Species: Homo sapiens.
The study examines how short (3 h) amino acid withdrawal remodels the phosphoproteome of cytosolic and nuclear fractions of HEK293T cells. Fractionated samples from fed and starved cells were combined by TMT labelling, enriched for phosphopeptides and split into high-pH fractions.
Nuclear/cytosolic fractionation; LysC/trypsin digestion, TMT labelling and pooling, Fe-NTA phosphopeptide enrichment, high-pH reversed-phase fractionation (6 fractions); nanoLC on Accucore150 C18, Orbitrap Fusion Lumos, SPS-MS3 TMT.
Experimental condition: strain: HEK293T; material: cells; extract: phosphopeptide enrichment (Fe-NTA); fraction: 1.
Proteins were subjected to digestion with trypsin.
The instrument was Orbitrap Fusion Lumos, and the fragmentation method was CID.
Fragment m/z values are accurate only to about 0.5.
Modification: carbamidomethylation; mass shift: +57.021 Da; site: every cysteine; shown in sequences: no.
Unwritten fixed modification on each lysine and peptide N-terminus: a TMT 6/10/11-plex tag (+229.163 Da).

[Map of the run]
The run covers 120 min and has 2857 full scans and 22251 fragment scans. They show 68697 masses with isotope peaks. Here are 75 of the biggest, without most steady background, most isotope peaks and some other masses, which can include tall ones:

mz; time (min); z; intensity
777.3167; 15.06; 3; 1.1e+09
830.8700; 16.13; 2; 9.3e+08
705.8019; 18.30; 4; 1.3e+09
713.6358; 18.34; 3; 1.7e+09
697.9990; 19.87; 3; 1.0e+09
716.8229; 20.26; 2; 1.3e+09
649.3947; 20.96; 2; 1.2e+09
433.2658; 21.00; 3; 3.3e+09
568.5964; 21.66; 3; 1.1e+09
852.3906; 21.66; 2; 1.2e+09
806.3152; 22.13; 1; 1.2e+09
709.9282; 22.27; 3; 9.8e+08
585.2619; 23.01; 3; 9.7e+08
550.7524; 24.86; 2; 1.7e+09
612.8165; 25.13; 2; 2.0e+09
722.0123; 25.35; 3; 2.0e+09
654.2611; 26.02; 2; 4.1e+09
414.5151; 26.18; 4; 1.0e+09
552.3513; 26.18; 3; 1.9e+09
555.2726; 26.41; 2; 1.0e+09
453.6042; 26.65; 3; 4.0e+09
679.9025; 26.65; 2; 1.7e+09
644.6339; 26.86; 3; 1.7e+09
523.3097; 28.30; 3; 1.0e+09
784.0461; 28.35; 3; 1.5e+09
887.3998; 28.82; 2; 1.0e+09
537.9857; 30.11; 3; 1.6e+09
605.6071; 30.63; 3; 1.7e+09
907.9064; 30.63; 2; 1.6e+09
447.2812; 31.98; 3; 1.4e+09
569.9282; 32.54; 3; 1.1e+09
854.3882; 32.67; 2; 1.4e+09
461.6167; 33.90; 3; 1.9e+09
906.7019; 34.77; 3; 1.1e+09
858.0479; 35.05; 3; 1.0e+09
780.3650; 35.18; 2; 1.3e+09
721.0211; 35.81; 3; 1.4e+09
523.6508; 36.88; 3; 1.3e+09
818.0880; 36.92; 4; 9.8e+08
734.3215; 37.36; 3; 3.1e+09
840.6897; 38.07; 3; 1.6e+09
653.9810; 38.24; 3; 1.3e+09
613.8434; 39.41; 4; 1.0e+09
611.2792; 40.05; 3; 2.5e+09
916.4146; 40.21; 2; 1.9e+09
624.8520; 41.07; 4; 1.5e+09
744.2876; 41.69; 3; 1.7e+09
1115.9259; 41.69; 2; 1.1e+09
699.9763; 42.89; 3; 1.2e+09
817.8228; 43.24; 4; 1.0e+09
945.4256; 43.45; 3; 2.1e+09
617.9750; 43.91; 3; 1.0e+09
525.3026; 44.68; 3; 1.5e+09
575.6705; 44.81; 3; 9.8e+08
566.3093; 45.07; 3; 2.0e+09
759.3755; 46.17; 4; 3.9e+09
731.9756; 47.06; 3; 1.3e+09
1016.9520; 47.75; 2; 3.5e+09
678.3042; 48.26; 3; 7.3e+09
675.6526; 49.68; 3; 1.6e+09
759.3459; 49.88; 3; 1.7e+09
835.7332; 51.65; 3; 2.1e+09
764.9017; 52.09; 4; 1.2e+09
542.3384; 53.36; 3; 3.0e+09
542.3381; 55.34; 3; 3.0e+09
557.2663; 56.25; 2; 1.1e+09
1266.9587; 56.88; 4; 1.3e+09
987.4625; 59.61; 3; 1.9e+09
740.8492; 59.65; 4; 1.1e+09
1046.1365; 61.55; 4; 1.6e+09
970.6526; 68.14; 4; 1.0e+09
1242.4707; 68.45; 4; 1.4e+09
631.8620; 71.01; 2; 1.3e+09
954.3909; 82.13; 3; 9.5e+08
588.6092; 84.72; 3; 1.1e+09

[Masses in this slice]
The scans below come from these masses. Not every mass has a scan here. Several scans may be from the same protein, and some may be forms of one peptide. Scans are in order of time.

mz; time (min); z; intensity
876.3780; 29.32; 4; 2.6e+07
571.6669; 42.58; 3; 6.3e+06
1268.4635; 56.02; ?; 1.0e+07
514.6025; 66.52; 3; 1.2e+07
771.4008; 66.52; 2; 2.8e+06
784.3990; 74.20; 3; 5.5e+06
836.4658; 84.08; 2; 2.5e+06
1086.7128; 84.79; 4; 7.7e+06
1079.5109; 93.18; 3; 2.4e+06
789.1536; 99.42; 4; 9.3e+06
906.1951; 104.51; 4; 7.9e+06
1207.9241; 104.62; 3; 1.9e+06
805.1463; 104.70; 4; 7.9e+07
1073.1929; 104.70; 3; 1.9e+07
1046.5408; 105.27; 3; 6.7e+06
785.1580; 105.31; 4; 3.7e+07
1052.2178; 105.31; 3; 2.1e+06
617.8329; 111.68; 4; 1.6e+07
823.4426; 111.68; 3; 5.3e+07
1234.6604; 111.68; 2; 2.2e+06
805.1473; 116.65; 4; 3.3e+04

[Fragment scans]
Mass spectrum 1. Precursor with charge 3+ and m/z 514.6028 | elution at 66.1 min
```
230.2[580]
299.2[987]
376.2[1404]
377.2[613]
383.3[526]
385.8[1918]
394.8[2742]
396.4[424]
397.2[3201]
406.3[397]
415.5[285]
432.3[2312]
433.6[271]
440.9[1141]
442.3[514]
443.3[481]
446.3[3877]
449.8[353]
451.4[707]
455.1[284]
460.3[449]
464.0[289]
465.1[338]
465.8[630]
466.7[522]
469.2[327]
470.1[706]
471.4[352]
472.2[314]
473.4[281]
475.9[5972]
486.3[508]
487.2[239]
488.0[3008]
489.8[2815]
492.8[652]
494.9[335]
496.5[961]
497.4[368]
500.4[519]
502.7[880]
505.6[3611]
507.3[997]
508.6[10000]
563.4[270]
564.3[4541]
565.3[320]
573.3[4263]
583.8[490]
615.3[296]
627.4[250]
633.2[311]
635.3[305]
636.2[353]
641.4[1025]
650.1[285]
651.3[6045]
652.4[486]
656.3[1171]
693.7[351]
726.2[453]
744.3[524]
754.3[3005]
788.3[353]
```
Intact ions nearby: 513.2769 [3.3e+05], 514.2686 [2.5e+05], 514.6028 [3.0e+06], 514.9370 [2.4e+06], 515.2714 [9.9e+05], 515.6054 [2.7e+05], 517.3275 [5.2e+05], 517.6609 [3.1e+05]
Peptide: S(ph)PFLHSGMK
Confidence: firm
Alternative assignments: none in contention
Protein: AT-rich interactive domain-containing protein 1A (ARID1A, O14497)
Interpreted peaks:
ion	m/z
y(1) +K	376.2
y(2) +M	507.3
y(3) +G	564.3
y(4) +S	651.3
y(5) +H	788.3
y(5) 2+	394.8
y(6) 2+ +L	451.4
y(8) 2+ +PF	573.3
b(3) +S(ph)PF	641.4
b(4) +L	754.3
b(5) 2+ +H	446.3
b(6) 2+ +S	489.8
y(5)-H2O 2+	385.8
b(4)-H3PO4	656.3
b(6)-H3PO4 2+	440.9
b(7)-H3PO4 2+	469.2
b(1) or b(5)-H3PO4 2+	397.2
precursor-H2O 3+	508.6
y(3) isotope	565.3
y(4) isotope	652.4

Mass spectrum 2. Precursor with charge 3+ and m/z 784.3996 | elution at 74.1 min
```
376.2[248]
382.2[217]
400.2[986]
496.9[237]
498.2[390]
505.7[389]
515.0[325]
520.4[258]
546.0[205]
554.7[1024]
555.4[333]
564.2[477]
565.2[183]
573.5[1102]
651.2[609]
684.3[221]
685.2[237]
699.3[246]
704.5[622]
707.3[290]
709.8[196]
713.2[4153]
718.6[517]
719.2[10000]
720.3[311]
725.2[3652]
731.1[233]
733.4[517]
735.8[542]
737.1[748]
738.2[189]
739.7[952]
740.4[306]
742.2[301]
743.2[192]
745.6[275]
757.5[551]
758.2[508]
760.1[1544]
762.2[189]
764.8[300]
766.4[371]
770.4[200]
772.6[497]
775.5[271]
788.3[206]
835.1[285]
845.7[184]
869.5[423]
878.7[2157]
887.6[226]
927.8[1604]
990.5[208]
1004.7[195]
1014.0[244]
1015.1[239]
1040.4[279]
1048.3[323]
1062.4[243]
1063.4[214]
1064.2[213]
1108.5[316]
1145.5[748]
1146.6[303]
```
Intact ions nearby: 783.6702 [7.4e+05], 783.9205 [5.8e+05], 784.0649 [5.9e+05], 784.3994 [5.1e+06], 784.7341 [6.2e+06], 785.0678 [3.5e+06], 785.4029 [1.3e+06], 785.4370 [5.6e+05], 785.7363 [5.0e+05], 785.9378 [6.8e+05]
Relative to scan 1, this peptide measures about 809.39 Da heavier. Recurring here: scan 1's y(1), y(4), y(5) and y(8) 2+.
Peptide: TS(ph)PSKS(ph)PFLHSGMK
Confidence: fair
Alternative assignments: TS(ph)PS(ph)KSPFLHSGMK, speculative; T(ph)SPSKS(ph)PFLHSGMK, speculative
These differ only in where the modification sits.
Protein: AT-rich interactive domain-containing protein 1A (ARID1A, O14497)
Interpreted peaks under the best match:
ion	m/z
y(1) +K	376.2
y(4) +SGM	651.2
y(5) +H	788.3
y(8) +PFL	1145.5
y(8) 2+	573.5
y(12) 2+	927.8
b(2) +TS(ph)	498.2
b(2)-H3PO4	400.2
b(6)-H3PO4	1108.5
b(6)-H3PO4 2+	554.7
b(9)-H3PO4 2+	733.4
y(12)-H3PO4 2+ or y(11) 2+	878.7
y(8) isotope	1146.6

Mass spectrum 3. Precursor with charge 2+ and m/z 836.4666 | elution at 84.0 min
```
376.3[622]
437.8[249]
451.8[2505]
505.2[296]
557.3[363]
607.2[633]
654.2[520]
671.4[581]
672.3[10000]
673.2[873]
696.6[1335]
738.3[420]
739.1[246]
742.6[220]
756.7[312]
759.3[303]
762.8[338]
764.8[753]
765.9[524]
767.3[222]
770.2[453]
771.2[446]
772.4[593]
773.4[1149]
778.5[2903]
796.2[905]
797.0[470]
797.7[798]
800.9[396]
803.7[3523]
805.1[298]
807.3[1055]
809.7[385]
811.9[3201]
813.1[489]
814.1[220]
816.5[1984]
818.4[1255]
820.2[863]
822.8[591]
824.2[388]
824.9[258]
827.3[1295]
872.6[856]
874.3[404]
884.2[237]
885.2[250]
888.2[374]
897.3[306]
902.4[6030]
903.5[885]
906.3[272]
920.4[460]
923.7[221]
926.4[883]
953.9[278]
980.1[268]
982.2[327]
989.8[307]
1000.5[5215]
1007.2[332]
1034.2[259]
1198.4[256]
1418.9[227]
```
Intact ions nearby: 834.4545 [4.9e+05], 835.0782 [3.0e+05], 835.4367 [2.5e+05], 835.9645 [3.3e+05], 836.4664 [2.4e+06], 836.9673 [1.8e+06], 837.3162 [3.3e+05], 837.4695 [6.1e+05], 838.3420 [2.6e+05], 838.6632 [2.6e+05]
Peptide: TLLDPGRFS(ph)K
Confidence: tentative
Alternative assignments: none in contention
Protein: AT-rich interactive domain-containing protein 1A (ARID1A, O14497), if the peptide is right
Interpreted peaks:
ion	m/z
y(1) +K	376.3
y(6)	1000.5
y(9) 2+ +LLD	671.4
b(3) +TLL	557.3
b(4) +D	672.3
y(6)-H3PO4	902.4
y(6)-H3PO4 2+	451.8
precursor-H2O 2+	827.3
b(4) isotope	673.2

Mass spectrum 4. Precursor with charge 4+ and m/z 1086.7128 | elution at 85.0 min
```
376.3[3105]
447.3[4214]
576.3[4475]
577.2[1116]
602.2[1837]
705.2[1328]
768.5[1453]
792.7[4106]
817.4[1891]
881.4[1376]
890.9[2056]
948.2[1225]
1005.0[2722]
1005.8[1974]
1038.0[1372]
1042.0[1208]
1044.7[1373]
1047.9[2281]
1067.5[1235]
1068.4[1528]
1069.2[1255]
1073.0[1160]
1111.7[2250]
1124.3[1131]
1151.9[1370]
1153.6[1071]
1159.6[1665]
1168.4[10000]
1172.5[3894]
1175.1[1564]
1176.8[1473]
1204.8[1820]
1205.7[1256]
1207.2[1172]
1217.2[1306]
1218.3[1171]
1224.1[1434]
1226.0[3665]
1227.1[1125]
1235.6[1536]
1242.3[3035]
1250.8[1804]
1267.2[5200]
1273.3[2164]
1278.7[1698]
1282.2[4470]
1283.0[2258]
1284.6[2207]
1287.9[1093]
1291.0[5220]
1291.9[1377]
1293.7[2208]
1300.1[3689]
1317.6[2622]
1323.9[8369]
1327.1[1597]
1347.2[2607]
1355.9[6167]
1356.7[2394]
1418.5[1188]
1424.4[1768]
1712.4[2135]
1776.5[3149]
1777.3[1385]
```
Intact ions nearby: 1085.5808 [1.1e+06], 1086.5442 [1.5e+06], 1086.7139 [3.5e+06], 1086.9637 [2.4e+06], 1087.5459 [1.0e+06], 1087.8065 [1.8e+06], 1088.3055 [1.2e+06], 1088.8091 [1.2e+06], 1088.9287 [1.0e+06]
Peptide: no reliable match

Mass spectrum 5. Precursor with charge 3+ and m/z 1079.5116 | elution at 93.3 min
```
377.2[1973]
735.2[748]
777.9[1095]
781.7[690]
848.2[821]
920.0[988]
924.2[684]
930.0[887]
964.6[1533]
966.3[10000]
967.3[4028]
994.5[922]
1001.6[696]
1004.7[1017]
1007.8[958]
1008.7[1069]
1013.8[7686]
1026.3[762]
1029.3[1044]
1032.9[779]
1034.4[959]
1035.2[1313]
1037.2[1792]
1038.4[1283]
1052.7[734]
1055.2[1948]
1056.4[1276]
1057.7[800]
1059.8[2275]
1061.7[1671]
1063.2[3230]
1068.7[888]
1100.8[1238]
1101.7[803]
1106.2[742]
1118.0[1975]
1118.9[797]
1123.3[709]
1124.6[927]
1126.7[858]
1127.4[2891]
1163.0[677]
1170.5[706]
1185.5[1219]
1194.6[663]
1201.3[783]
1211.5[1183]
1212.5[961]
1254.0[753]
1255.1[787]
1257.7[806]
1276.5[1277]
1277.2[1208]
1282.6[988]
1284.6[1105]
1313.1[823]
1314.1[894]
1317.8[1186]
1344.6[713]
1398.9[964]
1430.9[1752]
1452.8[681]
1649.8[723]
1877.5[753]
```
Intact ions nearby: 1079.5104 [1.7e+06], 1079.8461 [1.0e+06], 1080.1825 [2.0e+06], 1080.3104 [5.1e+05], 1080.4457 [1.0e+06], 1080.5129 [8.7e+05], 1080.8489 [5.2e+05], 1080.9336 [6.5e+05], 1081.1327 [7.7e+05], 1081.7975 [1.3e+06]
Peptide: FPPPQELSQDS(ph)FGSQASSAPSMTSSK
Confidence: tentative
Alternative assignments: FPPPQELS(ph)QDSFGSQASSAPSMTSSK, speculative; FPPPQELSQDSFGS(ph)QASSAPSMTSSK, speculative
These differ only in where the modification sits.
Protein: AT-rich interactive domain-containing protein 1A (ARID1A, O14497)
Interpreted peaks under the best match:
ion	m/z
y(7)	966.3
y(8) +A	1037.2
y(9) +S	1124.6
y(10) +S	1211.5
y(11) +A	1282.6
y(14) 2+ +GSQ	777.9
b(1) +F	377.2
b(16) 2+	1013.8
b(18) 2+ +SS	1100.8
y(10)-NH3	1194.6
b(16)-H3PO4 2+	964.6
b(17)-H3PO4 2+ or y(18)-H3PO4 2+	1007.8
y(23)-H3PO4 2+ or b(22)-H2O 2+	1284.6
y(25) 2+ or b(25) 2+	1430.9
y(7) isotope	967.3
y(10) isotope	1212.5

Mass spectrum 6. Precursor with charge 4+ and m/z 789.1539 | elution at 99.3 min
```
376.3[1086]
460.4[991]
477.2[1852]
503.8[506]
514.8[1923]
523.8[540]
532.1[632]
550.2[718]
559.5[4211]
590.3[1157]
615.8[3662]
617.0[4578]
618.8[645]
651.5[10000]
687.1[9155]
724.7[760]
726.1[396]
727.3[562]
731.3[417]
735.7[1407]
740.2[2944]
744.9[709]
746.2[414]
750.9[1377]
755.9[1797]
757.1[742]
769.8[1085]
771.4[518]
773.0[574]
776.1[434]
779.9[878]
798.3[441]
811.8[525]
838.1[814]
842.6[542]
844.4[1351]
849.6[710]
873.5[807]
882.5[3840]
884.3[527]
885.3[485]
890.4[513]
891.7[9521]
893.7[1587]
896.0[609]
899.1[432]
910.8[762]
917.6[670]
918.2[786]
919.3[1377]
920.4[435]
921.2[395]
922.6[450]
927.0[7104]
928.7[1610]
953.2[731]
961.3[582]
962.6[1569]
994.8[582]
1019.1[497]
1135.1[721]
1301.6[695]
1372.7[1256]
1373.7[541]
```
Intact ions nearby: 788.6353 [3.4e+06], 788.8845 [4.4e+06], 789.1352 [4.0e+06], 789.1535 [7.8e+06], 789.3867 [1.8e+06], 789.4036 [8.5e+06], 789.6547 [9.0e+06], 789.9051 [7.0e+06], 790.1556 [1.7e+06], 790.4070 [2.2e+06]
Peptide: AAAAAAAATM(ox)ALAAPSSPT(ph)PESPTMLTK
Confidence: tentative
Alternative assignments: AAAAAAAATM(ox)ALAAPSS(ph)PTPESPTMLTK, tentative; AAAAAAAATM(ox)ALAAPS(ph)SPTPESPTMLTK, speculative
These differ only in where the modification sits.
Protein: Inner centromere protein (INCENP, Q9NQS7)
Interpreted peaks under the best match:
ion	m/z
y(1) +K	376.3
y(2) +T	477.2
y(3) +L	590.3
y(6) 2+ +PTM	460.4
y(7) 2+ +S	503.8
y(9) 2+ +PE	617.0
y(11) 2+ +PT(ph)	755.9
y(14) 2+ +PSS	891.7
y(15) 2+ +A	927.0
y(16) 2+ +A	962.6
y(17) 2+ +L	1019.1
b(7)	727.3
b(8) +A	798.3
b(11) 2+ +TM(ox)A	559.5
b(12) 2+ +L	615.8
b(13) +A	1301.6
b(13) 2+	651.5
b(14) +A	1372.7
b(14) 2+	687.1
b(15) 2+ +P	735.7
y(12)-H3PO4 2+	750.9
y(14)-H2O 2+	882.5
b(16)-H2O 2+	769.8
b(14) isotope	1373.7

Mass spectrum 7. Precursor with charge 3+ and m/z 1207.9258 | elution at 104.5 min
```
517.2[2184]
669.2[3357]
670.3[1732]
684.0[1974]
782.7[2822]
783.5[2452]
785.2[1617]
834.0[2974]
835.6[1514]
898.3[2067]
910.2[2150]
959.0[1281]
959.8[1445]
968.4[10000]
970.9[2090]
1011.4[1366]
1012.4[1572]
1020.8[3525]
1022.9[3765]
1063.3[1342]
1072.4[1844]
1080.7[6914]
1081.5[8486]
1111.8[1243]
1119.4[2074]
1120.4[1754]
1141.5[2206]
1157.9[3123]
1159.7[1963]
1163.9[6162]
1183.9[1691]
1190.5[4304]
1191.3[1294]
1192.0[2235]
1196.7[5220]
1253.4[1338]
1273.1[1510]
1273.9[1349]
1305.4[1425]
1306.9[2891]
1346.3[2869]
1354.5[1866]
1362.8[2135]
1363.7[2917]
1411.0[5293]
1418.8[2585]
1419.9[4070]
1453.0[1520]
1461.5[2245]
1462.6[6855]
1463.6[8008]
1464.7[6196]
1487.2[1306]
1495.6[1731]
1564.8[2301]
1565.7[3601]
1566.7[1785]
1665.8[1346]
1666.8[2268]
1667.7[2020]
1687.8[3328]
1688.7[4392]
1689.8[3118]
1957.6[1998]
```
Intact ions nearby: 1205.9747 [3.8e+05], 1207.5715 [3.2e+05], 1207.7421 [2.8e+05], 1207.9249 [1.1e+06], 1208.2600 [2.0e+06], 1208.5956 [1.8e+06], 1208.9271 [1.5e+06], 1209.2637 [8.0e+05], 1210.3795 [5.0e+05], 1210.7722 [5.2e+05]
Peptide: FGAMGGGGPSAAGGGTPQPTATPTLNQLLTS(ph)PSSAR
Confidence: fair
Alternative assignments: FGAMGGGGPSAAGGGTPQPTATPTLNQLLTSPSS(ph)AR, speculative; FGAMGGGGPSAAGGGTPQPTATPTLNQLLT(ph)SPSSAR, speculative
These differ only in where the modification sits.
Protein: AT-rich interactive domain-containing protein 1A (ARID1A, O14497)
Interpreted peaks under the best match:
ion	m/z
y(5)	517.2
y(7) +TS(ph)	785.2
y(8) +L	898.3
y(9) +L	1011.4
y(11) +NQ	1253.4
y(14) +PTL	1564.8
y(14) 2+	782.7
y(15) +T	1665.8
y(18) 2+ +PTA	968.4
y(20) 2+ +PQ	1080.7
y(22) 2+ +GT	1159.7
b(11)	1119.4
b(12) +A	1190.5
b(16)	1462.6
b(18) +PQ	1687.8
b(28) 2+	1362.8
b(34) 2+	1688.7
y(18)-H2O 2+	959.0
b(18)-H2O 2+	835.6
y(12) 2+ or y(6)	684.0
b(11) isotope	1120.4
b(12) isotope	1191.3

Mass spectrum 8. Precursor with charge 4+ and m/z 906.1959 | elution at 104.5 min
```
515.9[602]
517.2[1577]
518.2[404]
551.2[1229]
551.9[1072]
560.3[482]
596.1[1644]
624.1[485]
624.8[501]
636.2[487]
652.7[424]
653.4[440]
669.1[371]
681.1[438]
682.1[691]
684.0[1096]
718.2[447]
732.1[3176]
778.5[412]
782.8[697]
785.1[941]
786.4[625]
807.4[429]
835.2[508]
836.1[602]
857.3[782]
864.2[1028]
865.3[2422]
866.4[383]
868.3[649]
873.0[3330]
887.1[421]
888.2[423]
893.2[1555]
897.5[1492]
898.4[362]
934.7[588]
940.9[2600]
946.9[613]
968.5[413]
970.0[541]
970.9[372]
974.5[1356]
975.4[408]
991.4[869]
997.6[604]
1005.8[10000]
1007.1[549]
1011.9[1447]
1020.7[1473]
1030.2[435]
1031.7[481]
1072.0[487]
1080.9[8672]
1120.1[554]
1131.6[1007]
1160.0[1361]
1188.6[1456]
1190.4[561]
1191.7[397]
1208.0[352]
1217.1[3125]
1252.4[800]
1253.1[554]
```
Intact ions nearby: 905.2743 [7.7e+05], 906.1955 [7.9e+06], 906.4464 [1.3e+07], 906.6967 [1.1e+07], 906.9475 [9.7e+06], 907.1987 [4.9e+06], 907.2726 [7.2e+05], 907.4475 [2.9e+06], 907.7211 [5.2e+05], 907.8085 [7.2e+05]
Peptide: FGAMGGGGPSAAGGGTPQPTATPTLNQLLTS(ph)PSSAR
Confidence: fair
Alternative assignments: FGAMGGGGPSAAGGGTPQPTATPTLNQLLT(ph)SPSSAR, speculative
These differ only in where the modification sits.
Protein: AT-rich interactive domain-containing protein 1A (ARID1A, O14497)
Interpreted peaks under the best match:
ion	m/z
y(5)	517.2
y(6) +S(ph)	684.0
y(7) +T	785.1
y(20) 2+	1080.9
y(22) 2+ +GT	1160.0
y(25) 2+ +AGG	1252.4
b(4)	636.2
b(7) +GGG	807.4
b(8) +G	864.2
b(12)	1190.4
b(19) 2+	893.2
b(6)-H2O or b(16) 2+	732.1
y(5) isotope	518.2

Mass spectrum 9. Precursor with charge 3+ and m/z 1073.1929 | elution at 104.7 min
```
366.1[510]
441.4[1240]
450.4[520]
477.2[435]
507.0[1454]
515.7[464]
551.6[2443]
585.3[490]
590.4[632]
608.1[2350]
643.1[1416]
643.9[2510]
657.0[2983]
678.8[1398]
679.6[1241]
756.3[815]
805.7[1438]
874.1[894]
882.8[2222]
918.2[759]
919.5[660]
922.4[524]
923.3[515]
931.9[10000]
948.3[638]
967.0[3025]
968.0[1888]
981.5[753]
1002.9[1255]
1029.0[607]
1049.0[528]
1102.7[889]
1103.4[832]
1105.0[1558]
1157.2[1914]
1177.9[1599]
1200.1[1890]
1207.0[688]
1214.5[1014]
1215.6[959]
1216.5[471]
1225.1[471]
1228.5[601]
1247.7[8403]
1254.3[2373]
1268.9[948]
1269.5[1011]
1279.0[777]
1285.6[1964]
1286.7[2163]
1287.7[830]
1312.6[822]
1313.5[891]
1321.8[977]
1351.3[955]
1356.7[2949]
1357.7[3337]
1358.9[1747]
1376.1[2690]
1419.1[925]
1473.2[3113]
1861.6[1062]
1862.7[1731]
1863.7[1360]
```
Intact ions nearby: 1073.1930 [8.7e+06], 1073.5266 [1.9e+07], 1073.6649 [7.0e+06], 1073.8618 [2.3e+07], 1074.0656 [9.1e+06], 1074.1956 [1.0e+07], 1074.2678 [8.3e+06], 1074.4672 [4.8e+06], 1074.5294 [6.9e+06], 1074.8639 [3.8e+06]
Peptide: AAAAAAAATMALAAPSS(ph)PTPES(ph)PTMLTK
Confidence: fair
Alternative assignments: AAAAAAAATMALAAPS(ph)SPTPES(ph)PTMLTK, speculative; AAAAAAAATMALAAPSSPT(ph)PES(ph)PTMLTK, speculative
These differ only in where the modification sits.
Protein: Inner centromere protein (INCENP, Q9NQS7)
Interpreted peaks under the best match:
ion	m/z
y(2) +TK	477.2
y(3) +L	590.4
y(6) +PTM	919.5
y(9) +PES(ph)	1312.6
y(9) 2+	657.0
y(14)	1861.6
y(14) 2+	931.9
y(15) 2+ +A	967.0
y(16) 2+ +A	1002.9
b(5)	585.3
b(9) 2+	450.4
b(10) 2+ +M	515.7
b(13) +ALA	1285.6
b(14) +A	1356.7
b(14) 2+	678.8
y(14)-H2O 2+	922.4
y(15)-H3PO4 2+	918.2
b(17)-H3PO4 2+	805.7
b(24)-H3PO4 2+	1200.1
y(13) 2+ or y(14)-H3PO4 2+	882.8
b(12) or y(9)-H3PO4	1214.5

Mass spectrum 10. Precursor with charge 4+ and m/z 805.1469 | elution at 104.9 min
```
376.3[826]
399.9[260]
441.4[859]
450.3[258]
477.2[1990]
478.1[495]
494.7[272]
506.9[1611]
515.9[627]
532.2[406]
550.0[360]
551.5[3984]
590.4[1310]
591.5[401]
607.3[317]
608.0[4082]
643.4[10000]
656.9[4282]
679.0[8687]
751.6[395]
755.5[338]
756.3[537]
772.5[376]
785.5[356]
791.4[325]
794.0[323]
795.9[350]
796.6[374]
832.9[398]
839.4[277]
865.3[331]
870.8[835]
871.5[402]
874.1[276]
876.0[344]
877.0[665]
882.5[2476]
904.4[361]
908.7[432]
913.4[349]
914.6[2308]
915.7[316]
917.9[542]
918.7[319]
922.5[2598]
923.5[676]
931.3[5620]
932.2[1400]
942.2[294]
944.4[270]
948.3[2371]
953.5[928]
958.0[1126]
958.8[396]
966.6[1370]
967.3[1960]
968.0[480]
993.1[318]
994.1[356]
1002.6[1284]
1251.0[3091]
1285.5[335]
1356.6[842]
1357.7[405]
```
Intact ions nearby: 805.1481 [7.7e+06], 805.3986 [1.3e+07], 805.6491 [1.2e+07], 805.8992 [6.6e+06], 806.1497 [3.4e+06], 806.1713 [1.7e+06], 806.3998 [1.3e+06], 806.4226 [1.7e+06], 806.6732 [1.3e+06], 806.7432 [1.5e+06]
Peptide: AAAAAAAATMALAAPSS(ph)PTPES(ph)PTMLTK
Confidence: tentative
Alternative assignments: AAAAAAAATMALAAPSSPT(ph)PES(ph)PTMLTK, speculative; AAAAAAAATMALAAPSS(ph)PTPESPT(ph)MLTK, speculative
These differ only in where the modification sits.
Protein: Inner centromere protein (INCENP, Q9NQS7), if the peptide is right
Interpreted peaks under the best match:
ion	m/z
y(1) +K	376.3
y(2) +T	477.2
y(3) +L	590.4
y(9) 2+	656.9
y(12) 2+ +S(ph)PT	839.4
y(14) 2+ +PS	931.3
y(15) 2+ +A	967.3
b(11) 2+	551.5
b(13) +LA	1285.5
b(13) 2+	643.4
b(14) +A	1356.6
b(14) 2+	679.0
y(14)-H2O 2+	922.5
y(15)-H3PO4 2+	917.9
y(15)-H2O 2+	958.0
b(19)-H3PO4 2+	904.4
y(9)-H3PO4 2+ or b(12) 2+	608.0
y(16) 2+ or a(10)	1002.6
y(2) isotope	478.1
y(3) isotope	591.5
b(14) isotope	1357.7

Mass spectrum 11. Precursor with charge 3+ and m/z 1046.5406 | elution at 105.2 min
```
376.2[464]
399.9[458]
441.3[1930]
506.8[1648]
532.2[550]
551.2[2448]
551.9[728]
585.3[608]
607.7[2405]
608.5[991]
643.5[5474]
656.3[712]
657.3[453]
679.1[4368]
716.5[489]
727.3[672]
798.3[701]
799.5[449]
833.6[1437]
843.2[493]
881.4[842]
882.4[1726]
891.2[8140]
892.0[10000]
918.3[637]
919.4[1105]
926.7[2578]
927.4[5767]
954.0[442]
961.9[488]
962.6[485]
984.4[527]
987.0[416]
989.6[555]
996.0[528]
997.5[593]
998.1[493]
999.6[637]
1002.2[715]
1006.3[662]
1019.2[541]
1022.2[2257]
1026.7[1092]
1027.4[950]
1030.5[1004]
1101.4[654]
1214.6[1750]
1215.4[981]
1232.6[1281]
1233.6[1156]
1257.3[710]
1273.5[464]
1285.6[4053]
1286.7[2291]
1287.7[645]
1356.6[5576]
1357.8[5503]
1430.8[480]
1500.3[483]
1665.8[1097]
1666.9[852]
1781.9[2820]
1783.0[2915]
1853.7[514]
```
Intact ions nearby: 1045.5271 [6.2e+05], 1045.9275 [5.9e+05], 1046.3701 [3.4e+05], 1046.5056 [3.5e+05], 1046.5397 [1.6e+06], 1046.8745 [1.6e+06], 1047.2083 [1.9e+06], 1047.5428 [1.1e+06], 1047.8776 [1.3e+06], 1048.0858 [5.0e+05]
Peptide: AAAAAAAATMALAAPSS(ph)PTPESPTMLTK
Confidence: fair
Alternative assignments: AAAAAAAATMALAAPSSPT(ph)PESPTMLTK, speculative; AAAAAAAATMALAAPSSPTPES(ph)PTMLTK, speculative
These differ only in where the modification sits.
Protein: Inner centromere protein (INCENP, Q9NQS7)
Interpreted peaks under the best match:
ion	m/z
y(1) +K	376.2
y(6)	919.4
y(9) +PES	1232.6
y(11) +PT	1430.8
y(14) +PSS(ph)	1781.9
y(14) 2+	891.2
y(15) 2+ +A	927.4
y(16) 2+ +A	962.6
y(17) 2+ +L	1019.2
b(5)	585.3
b(6) +A	656.3
b(7) +A	727.3
b(8) +A	798.3
b(10) +TM	1030.5
b(11) 2+ +A	551.2
b(12) +L	1214.6
b(13) +A	1285.6
b(13) 2+	643.5
b(14) +A	1356.6
b(14) 2+	679.1
b(9)-H2O	881.4
b(12) 2+ or y(9)-H2O 2+	607.7
y(14)-H2O 2+ or b(9)-NH3	882.4
b(12) isotope	1215.4
y(9) isotope	1233.6
b(13) isotope	1286.7
b(14) isotope	1357.8
y(14) isotope	1783.0

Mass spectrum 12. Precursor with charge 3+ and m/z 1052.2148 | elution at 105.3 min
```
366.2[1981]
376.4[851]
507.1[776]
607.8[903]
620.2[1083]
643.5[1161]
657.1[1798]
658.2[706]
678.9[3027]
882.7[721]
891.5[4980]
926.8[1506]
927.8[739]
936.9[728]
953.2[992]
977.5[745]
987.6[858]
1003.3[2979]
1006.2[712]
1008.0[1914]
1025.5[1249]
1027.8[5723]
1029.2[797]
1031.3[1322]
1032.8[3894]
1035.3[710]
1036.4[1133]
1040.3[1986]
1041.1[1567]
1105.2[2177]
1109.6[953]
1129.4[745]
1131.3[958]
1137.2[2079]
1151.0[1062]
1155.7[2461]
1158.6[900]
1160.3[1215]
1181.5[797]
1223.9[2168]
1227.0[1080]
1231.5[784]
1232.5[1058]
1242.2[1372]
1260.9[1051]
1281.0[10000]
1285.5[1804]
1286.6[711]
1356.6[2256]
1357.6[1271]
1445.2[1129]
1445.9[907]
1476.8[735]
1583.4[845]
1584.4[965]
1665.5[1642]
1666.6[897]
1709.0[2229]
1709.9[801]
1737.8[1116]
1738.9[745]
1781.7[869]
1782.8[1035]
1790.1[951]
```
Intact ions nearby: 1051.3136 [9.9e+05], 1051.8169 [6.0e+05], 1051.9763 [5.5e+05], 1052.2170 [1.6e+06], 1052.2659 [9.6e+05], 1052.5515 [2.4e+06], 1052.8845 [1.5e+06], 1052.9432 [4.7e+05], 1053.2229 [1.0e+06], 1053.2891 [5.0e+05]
Peptide: AAAAAAAATMALAAPSSPTPES(ph)PTM(ox)LTK picked at isotope +1
Confidence: speculative
Alternative assignments: AAAAAAAATMALAAPSS(ph)PTPESPTM(ox)LTK picked at isotope +1, speculative
These differ only in where the modification sits.
Protein: Inner centromere protein (INCENP, Q9NQS7), if the peptide is right
Interpreted peaks under the best match:
ion	m/z
y(1) +K	376.4
y(8)	1231.5
b(13) 2+	643.5
b(14) 2+ +A	678.9
b(23) 2+	1158.6
b(20)-H2O 2+	953.2
b(23)-H3PO4 2+	1109.6
b(24)-H3PO4 2+	1160.3
y(23) 2+ or b(13)	1285.5
b(14) or y(25) 2+	1356.6

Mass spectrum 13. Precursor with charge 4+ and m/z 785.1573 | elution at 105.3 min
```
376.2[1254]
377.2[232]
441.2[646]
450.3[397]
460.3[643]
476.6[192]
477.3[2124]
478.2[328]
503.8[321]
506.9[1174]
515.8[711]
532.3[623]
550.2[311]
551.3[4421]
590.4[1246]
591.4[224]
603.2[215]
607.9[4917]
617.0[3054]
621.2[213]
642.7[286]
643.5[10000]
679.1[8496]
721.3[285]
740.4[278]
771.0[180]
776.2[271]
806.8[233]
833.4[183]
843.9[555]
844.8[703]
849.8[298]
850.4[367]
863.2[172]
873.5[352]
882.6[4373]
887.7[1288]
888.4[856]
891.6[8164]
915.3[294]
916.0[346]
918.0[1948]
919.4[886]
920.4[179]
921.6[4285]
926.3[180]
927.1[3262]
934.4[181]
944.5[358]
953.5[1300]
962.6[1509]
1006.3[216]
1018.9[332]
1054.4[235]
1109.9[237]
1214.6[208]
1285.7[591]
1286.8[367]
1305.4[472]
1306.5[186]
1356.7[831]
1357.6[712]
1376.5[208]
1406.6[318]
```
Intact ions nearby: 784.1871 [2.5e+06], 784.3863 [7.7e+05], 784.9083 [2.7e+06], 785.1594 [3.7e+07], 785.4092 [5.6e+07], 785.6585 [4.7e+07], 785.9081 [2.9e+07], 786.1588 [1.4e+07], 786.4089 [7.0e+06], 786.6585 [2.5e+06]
Peptide: AAAAAAAATMALAAPSS(ph)PTPESPTMLTK
Confidence: fair
Alternative assignments: AAAAAAAATMALAAPSSPT(ph)PESPTMLTK, speculative
These differ only in where the modification sits.
Protein: Inner centromere protein (INCENP, Q9NQS7)
Interpreted peaks under the best match:
ion	m/z
y(1) +K	376.2
y(2) +T	477.3
y(3) +L	590.4
y(4) +M	721.3
y(6) +PT	919.4
y(7) 2+ +S	503.8
y(9) 2+ +PE	617.0
y(14) 2+	891.6
y(15) 2+ +A	927.1
y(16) 2+ +A	962.6
y(17) 2+ +L	1018.9
b(11) 2+	551.3
b(12) 2+ +L	607.9
b(13) +A	1285.7
b(13) 2+	643.5
b(14) +A	1356.7
b(14) 2+	679.1
y(14)-H2O 2+	882.6
y(15)-H2O 2+	918.0
b(19)-H2O 2+	944.5
y(1) isotope	377.2
y(2) isotope	478.2
y(3) isotope	591.4
y(6) isotope	920.4
b(13) isotope	1286.8
b(14) isotope	1357.6

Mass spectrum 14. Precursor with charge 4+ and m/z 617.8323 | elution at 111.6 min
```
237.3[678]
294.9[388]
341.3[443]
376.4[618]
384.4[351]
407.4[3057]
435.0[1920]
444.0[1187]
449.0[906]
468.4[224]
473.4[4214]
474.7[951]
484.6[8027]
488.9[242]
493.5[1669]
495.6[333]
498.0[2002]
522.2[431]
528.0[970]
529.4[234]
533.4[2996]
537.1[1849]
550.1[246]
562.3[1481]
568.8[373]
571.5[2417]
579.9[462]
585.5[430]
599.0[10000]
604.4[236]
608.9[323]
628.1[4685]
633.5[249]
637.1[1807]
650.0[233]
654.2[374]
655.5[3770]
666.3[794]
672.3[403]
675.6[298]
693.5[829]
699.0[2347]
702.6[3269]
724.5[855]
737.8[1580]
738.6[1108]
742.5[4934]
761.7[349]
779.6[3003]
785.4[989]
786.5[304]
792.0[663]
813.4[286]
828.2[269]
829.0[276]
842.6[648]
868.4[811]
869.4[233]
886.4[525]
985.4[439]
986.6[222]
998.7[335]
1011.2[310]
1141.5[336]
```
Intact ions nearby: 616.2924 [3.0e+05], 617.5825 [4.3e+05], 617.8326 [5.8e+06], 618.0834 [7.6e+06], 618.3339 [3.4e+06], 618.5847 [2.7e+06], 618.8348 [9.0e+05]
Peptide: ILESITVSSLMAT(ph)PQDPK
Confidence: firm
Alternative assignments: none in contention
Protein: Inner centromere protein (INCENP, Q9NQS7)
Interpreted peaks:
ion	m/z
y(1) +K	376.4
y(2) +P	473.4
y(2) 2+	237.3
y(5) +PQD	813.4
y(5) 2+	407.4
y(6) 2+ +T(ph)	498.0
y(7) 2+ +A	533.4
y(8) 2+ +M	599.0
y(9) 2+ +L	655.5
y(10) 2+ +S	699.0
y(11) 2+ +S	742.5
y(12) 2+ +V	792.0
y(13) 2+ +T	842.6
b(3) +ILE	585.5
b(4) +S	672.3
b(5) +I	785.4
b(6) +T	886.4
b(6) 2+	444.0
b(7) 2+ +V	493.5
b(8) 2+ +S	537.1
b(10) 2+ +SL	637.1
b(11) 2+ +M	702.6
b(12) 2+ +A	737.8
y(6)-H3PO4 2+	449.0
y(7)-H3PO4 2+	484.6
y(8)-H3PO4 2+	550.1
y(10)-H3PO4 2+	650.0
b(9)-H2O 2+	571.5
b(10)-H2O 2+	628.1
b(13)-H3PO4 2+	779.6
y(11)-H3PO4 2+ or b(11)-H2O 2+	693.5
b(5) isotope	786.5

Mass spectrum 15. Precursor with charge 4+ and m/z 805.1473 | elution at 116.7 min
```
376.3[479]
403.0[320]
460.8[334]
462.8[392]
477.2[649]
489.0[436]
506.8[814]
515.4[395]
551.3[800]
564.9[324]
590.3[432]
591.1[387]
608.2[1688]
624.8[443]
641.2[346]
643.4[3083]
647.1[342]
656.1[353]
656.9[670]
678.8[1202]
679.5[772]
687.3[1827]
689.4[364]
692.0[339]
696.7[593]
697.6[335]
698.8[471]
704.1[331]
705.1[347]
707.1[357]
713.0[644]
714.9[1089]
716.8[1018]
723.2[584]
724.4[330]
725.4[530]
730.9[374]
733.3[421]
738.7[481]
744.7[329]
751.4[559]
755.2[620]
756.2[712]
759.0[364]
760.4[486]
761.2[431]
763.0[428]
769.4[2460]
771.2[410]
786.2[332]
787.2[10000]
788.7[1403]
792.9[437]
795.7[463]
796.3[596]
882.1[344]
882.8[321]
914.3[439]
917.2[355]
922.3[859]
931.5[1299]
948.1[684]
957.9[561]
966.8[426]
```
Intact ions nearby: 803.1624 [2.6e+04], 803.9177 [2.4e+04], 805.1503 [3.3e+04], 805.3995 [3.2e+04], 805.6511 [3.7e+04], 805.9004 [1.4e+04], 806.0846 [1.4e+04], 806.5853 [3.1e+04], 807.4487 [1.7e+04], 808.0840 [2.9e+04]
Peptide: AAAAAAAATMALAAPSS(ph)PTPES(ph)PTMLTK
Confidence: tentative
Alternative assignments: AAAAAAAATMALAAPSSPT(ph)PES(ph)PTMLTK, speculative; AAAAAAAATMALAAPSSPTPES(ph)PT(ph)MLTK, speculative; AAAAAAAATMALAAPSS(ph)PT(ph)PESPTMLTK, speculative
These differ only in where the modification sits.
Protein: Inner centromere protein (INCENP, Q9NQS7), if the peptide is right
Interpreted peaks under the best match:
ion	m/z
y(1) +K	376.3
y(2) +T	477.2
y(3) +L	590.3
y(14) 2+	931.5
b(13) 2+	643.4
b(14) 2+ +A	678.8

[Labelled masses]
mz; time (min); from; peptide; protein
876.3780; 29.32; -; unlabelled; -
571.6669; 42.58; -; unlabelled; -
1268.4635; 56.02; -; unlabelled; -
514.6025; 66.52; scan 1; S(ph)PFLHSGMK; ARID1A
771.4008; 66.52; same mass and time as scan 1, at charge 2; S(ph)PFLHSGMK; ARID1A
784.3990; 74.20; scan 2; TS(ph)PSKS(ph)PFLHSGMK (site uncertain); ARID1A
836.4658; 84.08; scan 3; TLLDPGRFS(ph)K (uncertain); ARID1A, if the peptide is right
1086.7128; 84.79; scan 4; unlabelled; -
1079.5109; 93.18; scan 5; FPPPQELSQDS(ph)FGSQASSAPSMTSSK (site uncertain); ARID1A
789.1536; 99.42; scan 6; AAAAAAAATM(ox)ALAAPSSPT(ph)PESPTMLTK (site uncertain); INCENP
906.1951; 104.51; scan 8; FGAMGGGGPSAAGGGTPQPTATPTLNQLLTS(ph)PSSAR (site uncertain); ARID1A
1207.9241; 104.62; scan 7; FGAMGGGGPSAAGGGTPQPTATPTLNQLLTS(ph)PSSAR (site uncertain); ARID1A
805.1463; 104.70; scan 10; AAAAAAAATMALAAPSS(ph)PTPES(ph)PTMLTK (uncertain); INCENP, if the peptide is right
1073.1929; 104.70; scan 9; AAAAAAAATMALAAPSS(ph)PTPES(ph)PTMLTK (site uncertain); INCENP
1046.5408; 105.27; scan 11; AAAAAAAATMALAAPSS(ph)PTPESPTMLTK (site uncertain); INCENP
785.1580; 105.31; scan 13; AAAAAAAATMALAAPSS(ph)PTPESPTMLTK (site uncertain); INCENP
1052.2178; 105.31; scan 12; AAAAAAAATMALAAPSSPTPES(ph)PTM(ox)LTK picked at isotope +1 (only a guess); INCENP, if the peptide is right
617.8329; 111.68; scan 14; ILESITVSSLMAT(ph)PQDPK; INCENP
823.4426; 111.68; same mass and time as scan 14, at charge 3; ILESITVSSLMAT(ph)PQDPK; INCENP
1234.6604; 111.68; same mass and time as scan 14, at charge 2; ILESITVSSLMAT(ph)PQDPK; INCENP
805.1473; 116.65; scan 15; AAAAAAAATMALAAPSS(ph)PTPES(ph)PTMLTK (only a guess); INCENP, if the peptide is right

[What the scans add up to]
- Scans 1, 2, 5, 7 and 8: 4 peptides of AT-rich interactive domain-containing protein 1A (ARID1A, O14497). These scans cover residues 271-306, 597-622 and 1599-1612 of its 2285 residues. Scan 3 may belong here too.
- Scans 6, 9, 11, 13 and 14: 2 peptides of Inner centromere protein (INCENP, Q9NQS7). These scans cover residues 127-154 and 227-244 of its 918 residues. Scans 10, 12 and 15 may belong here too.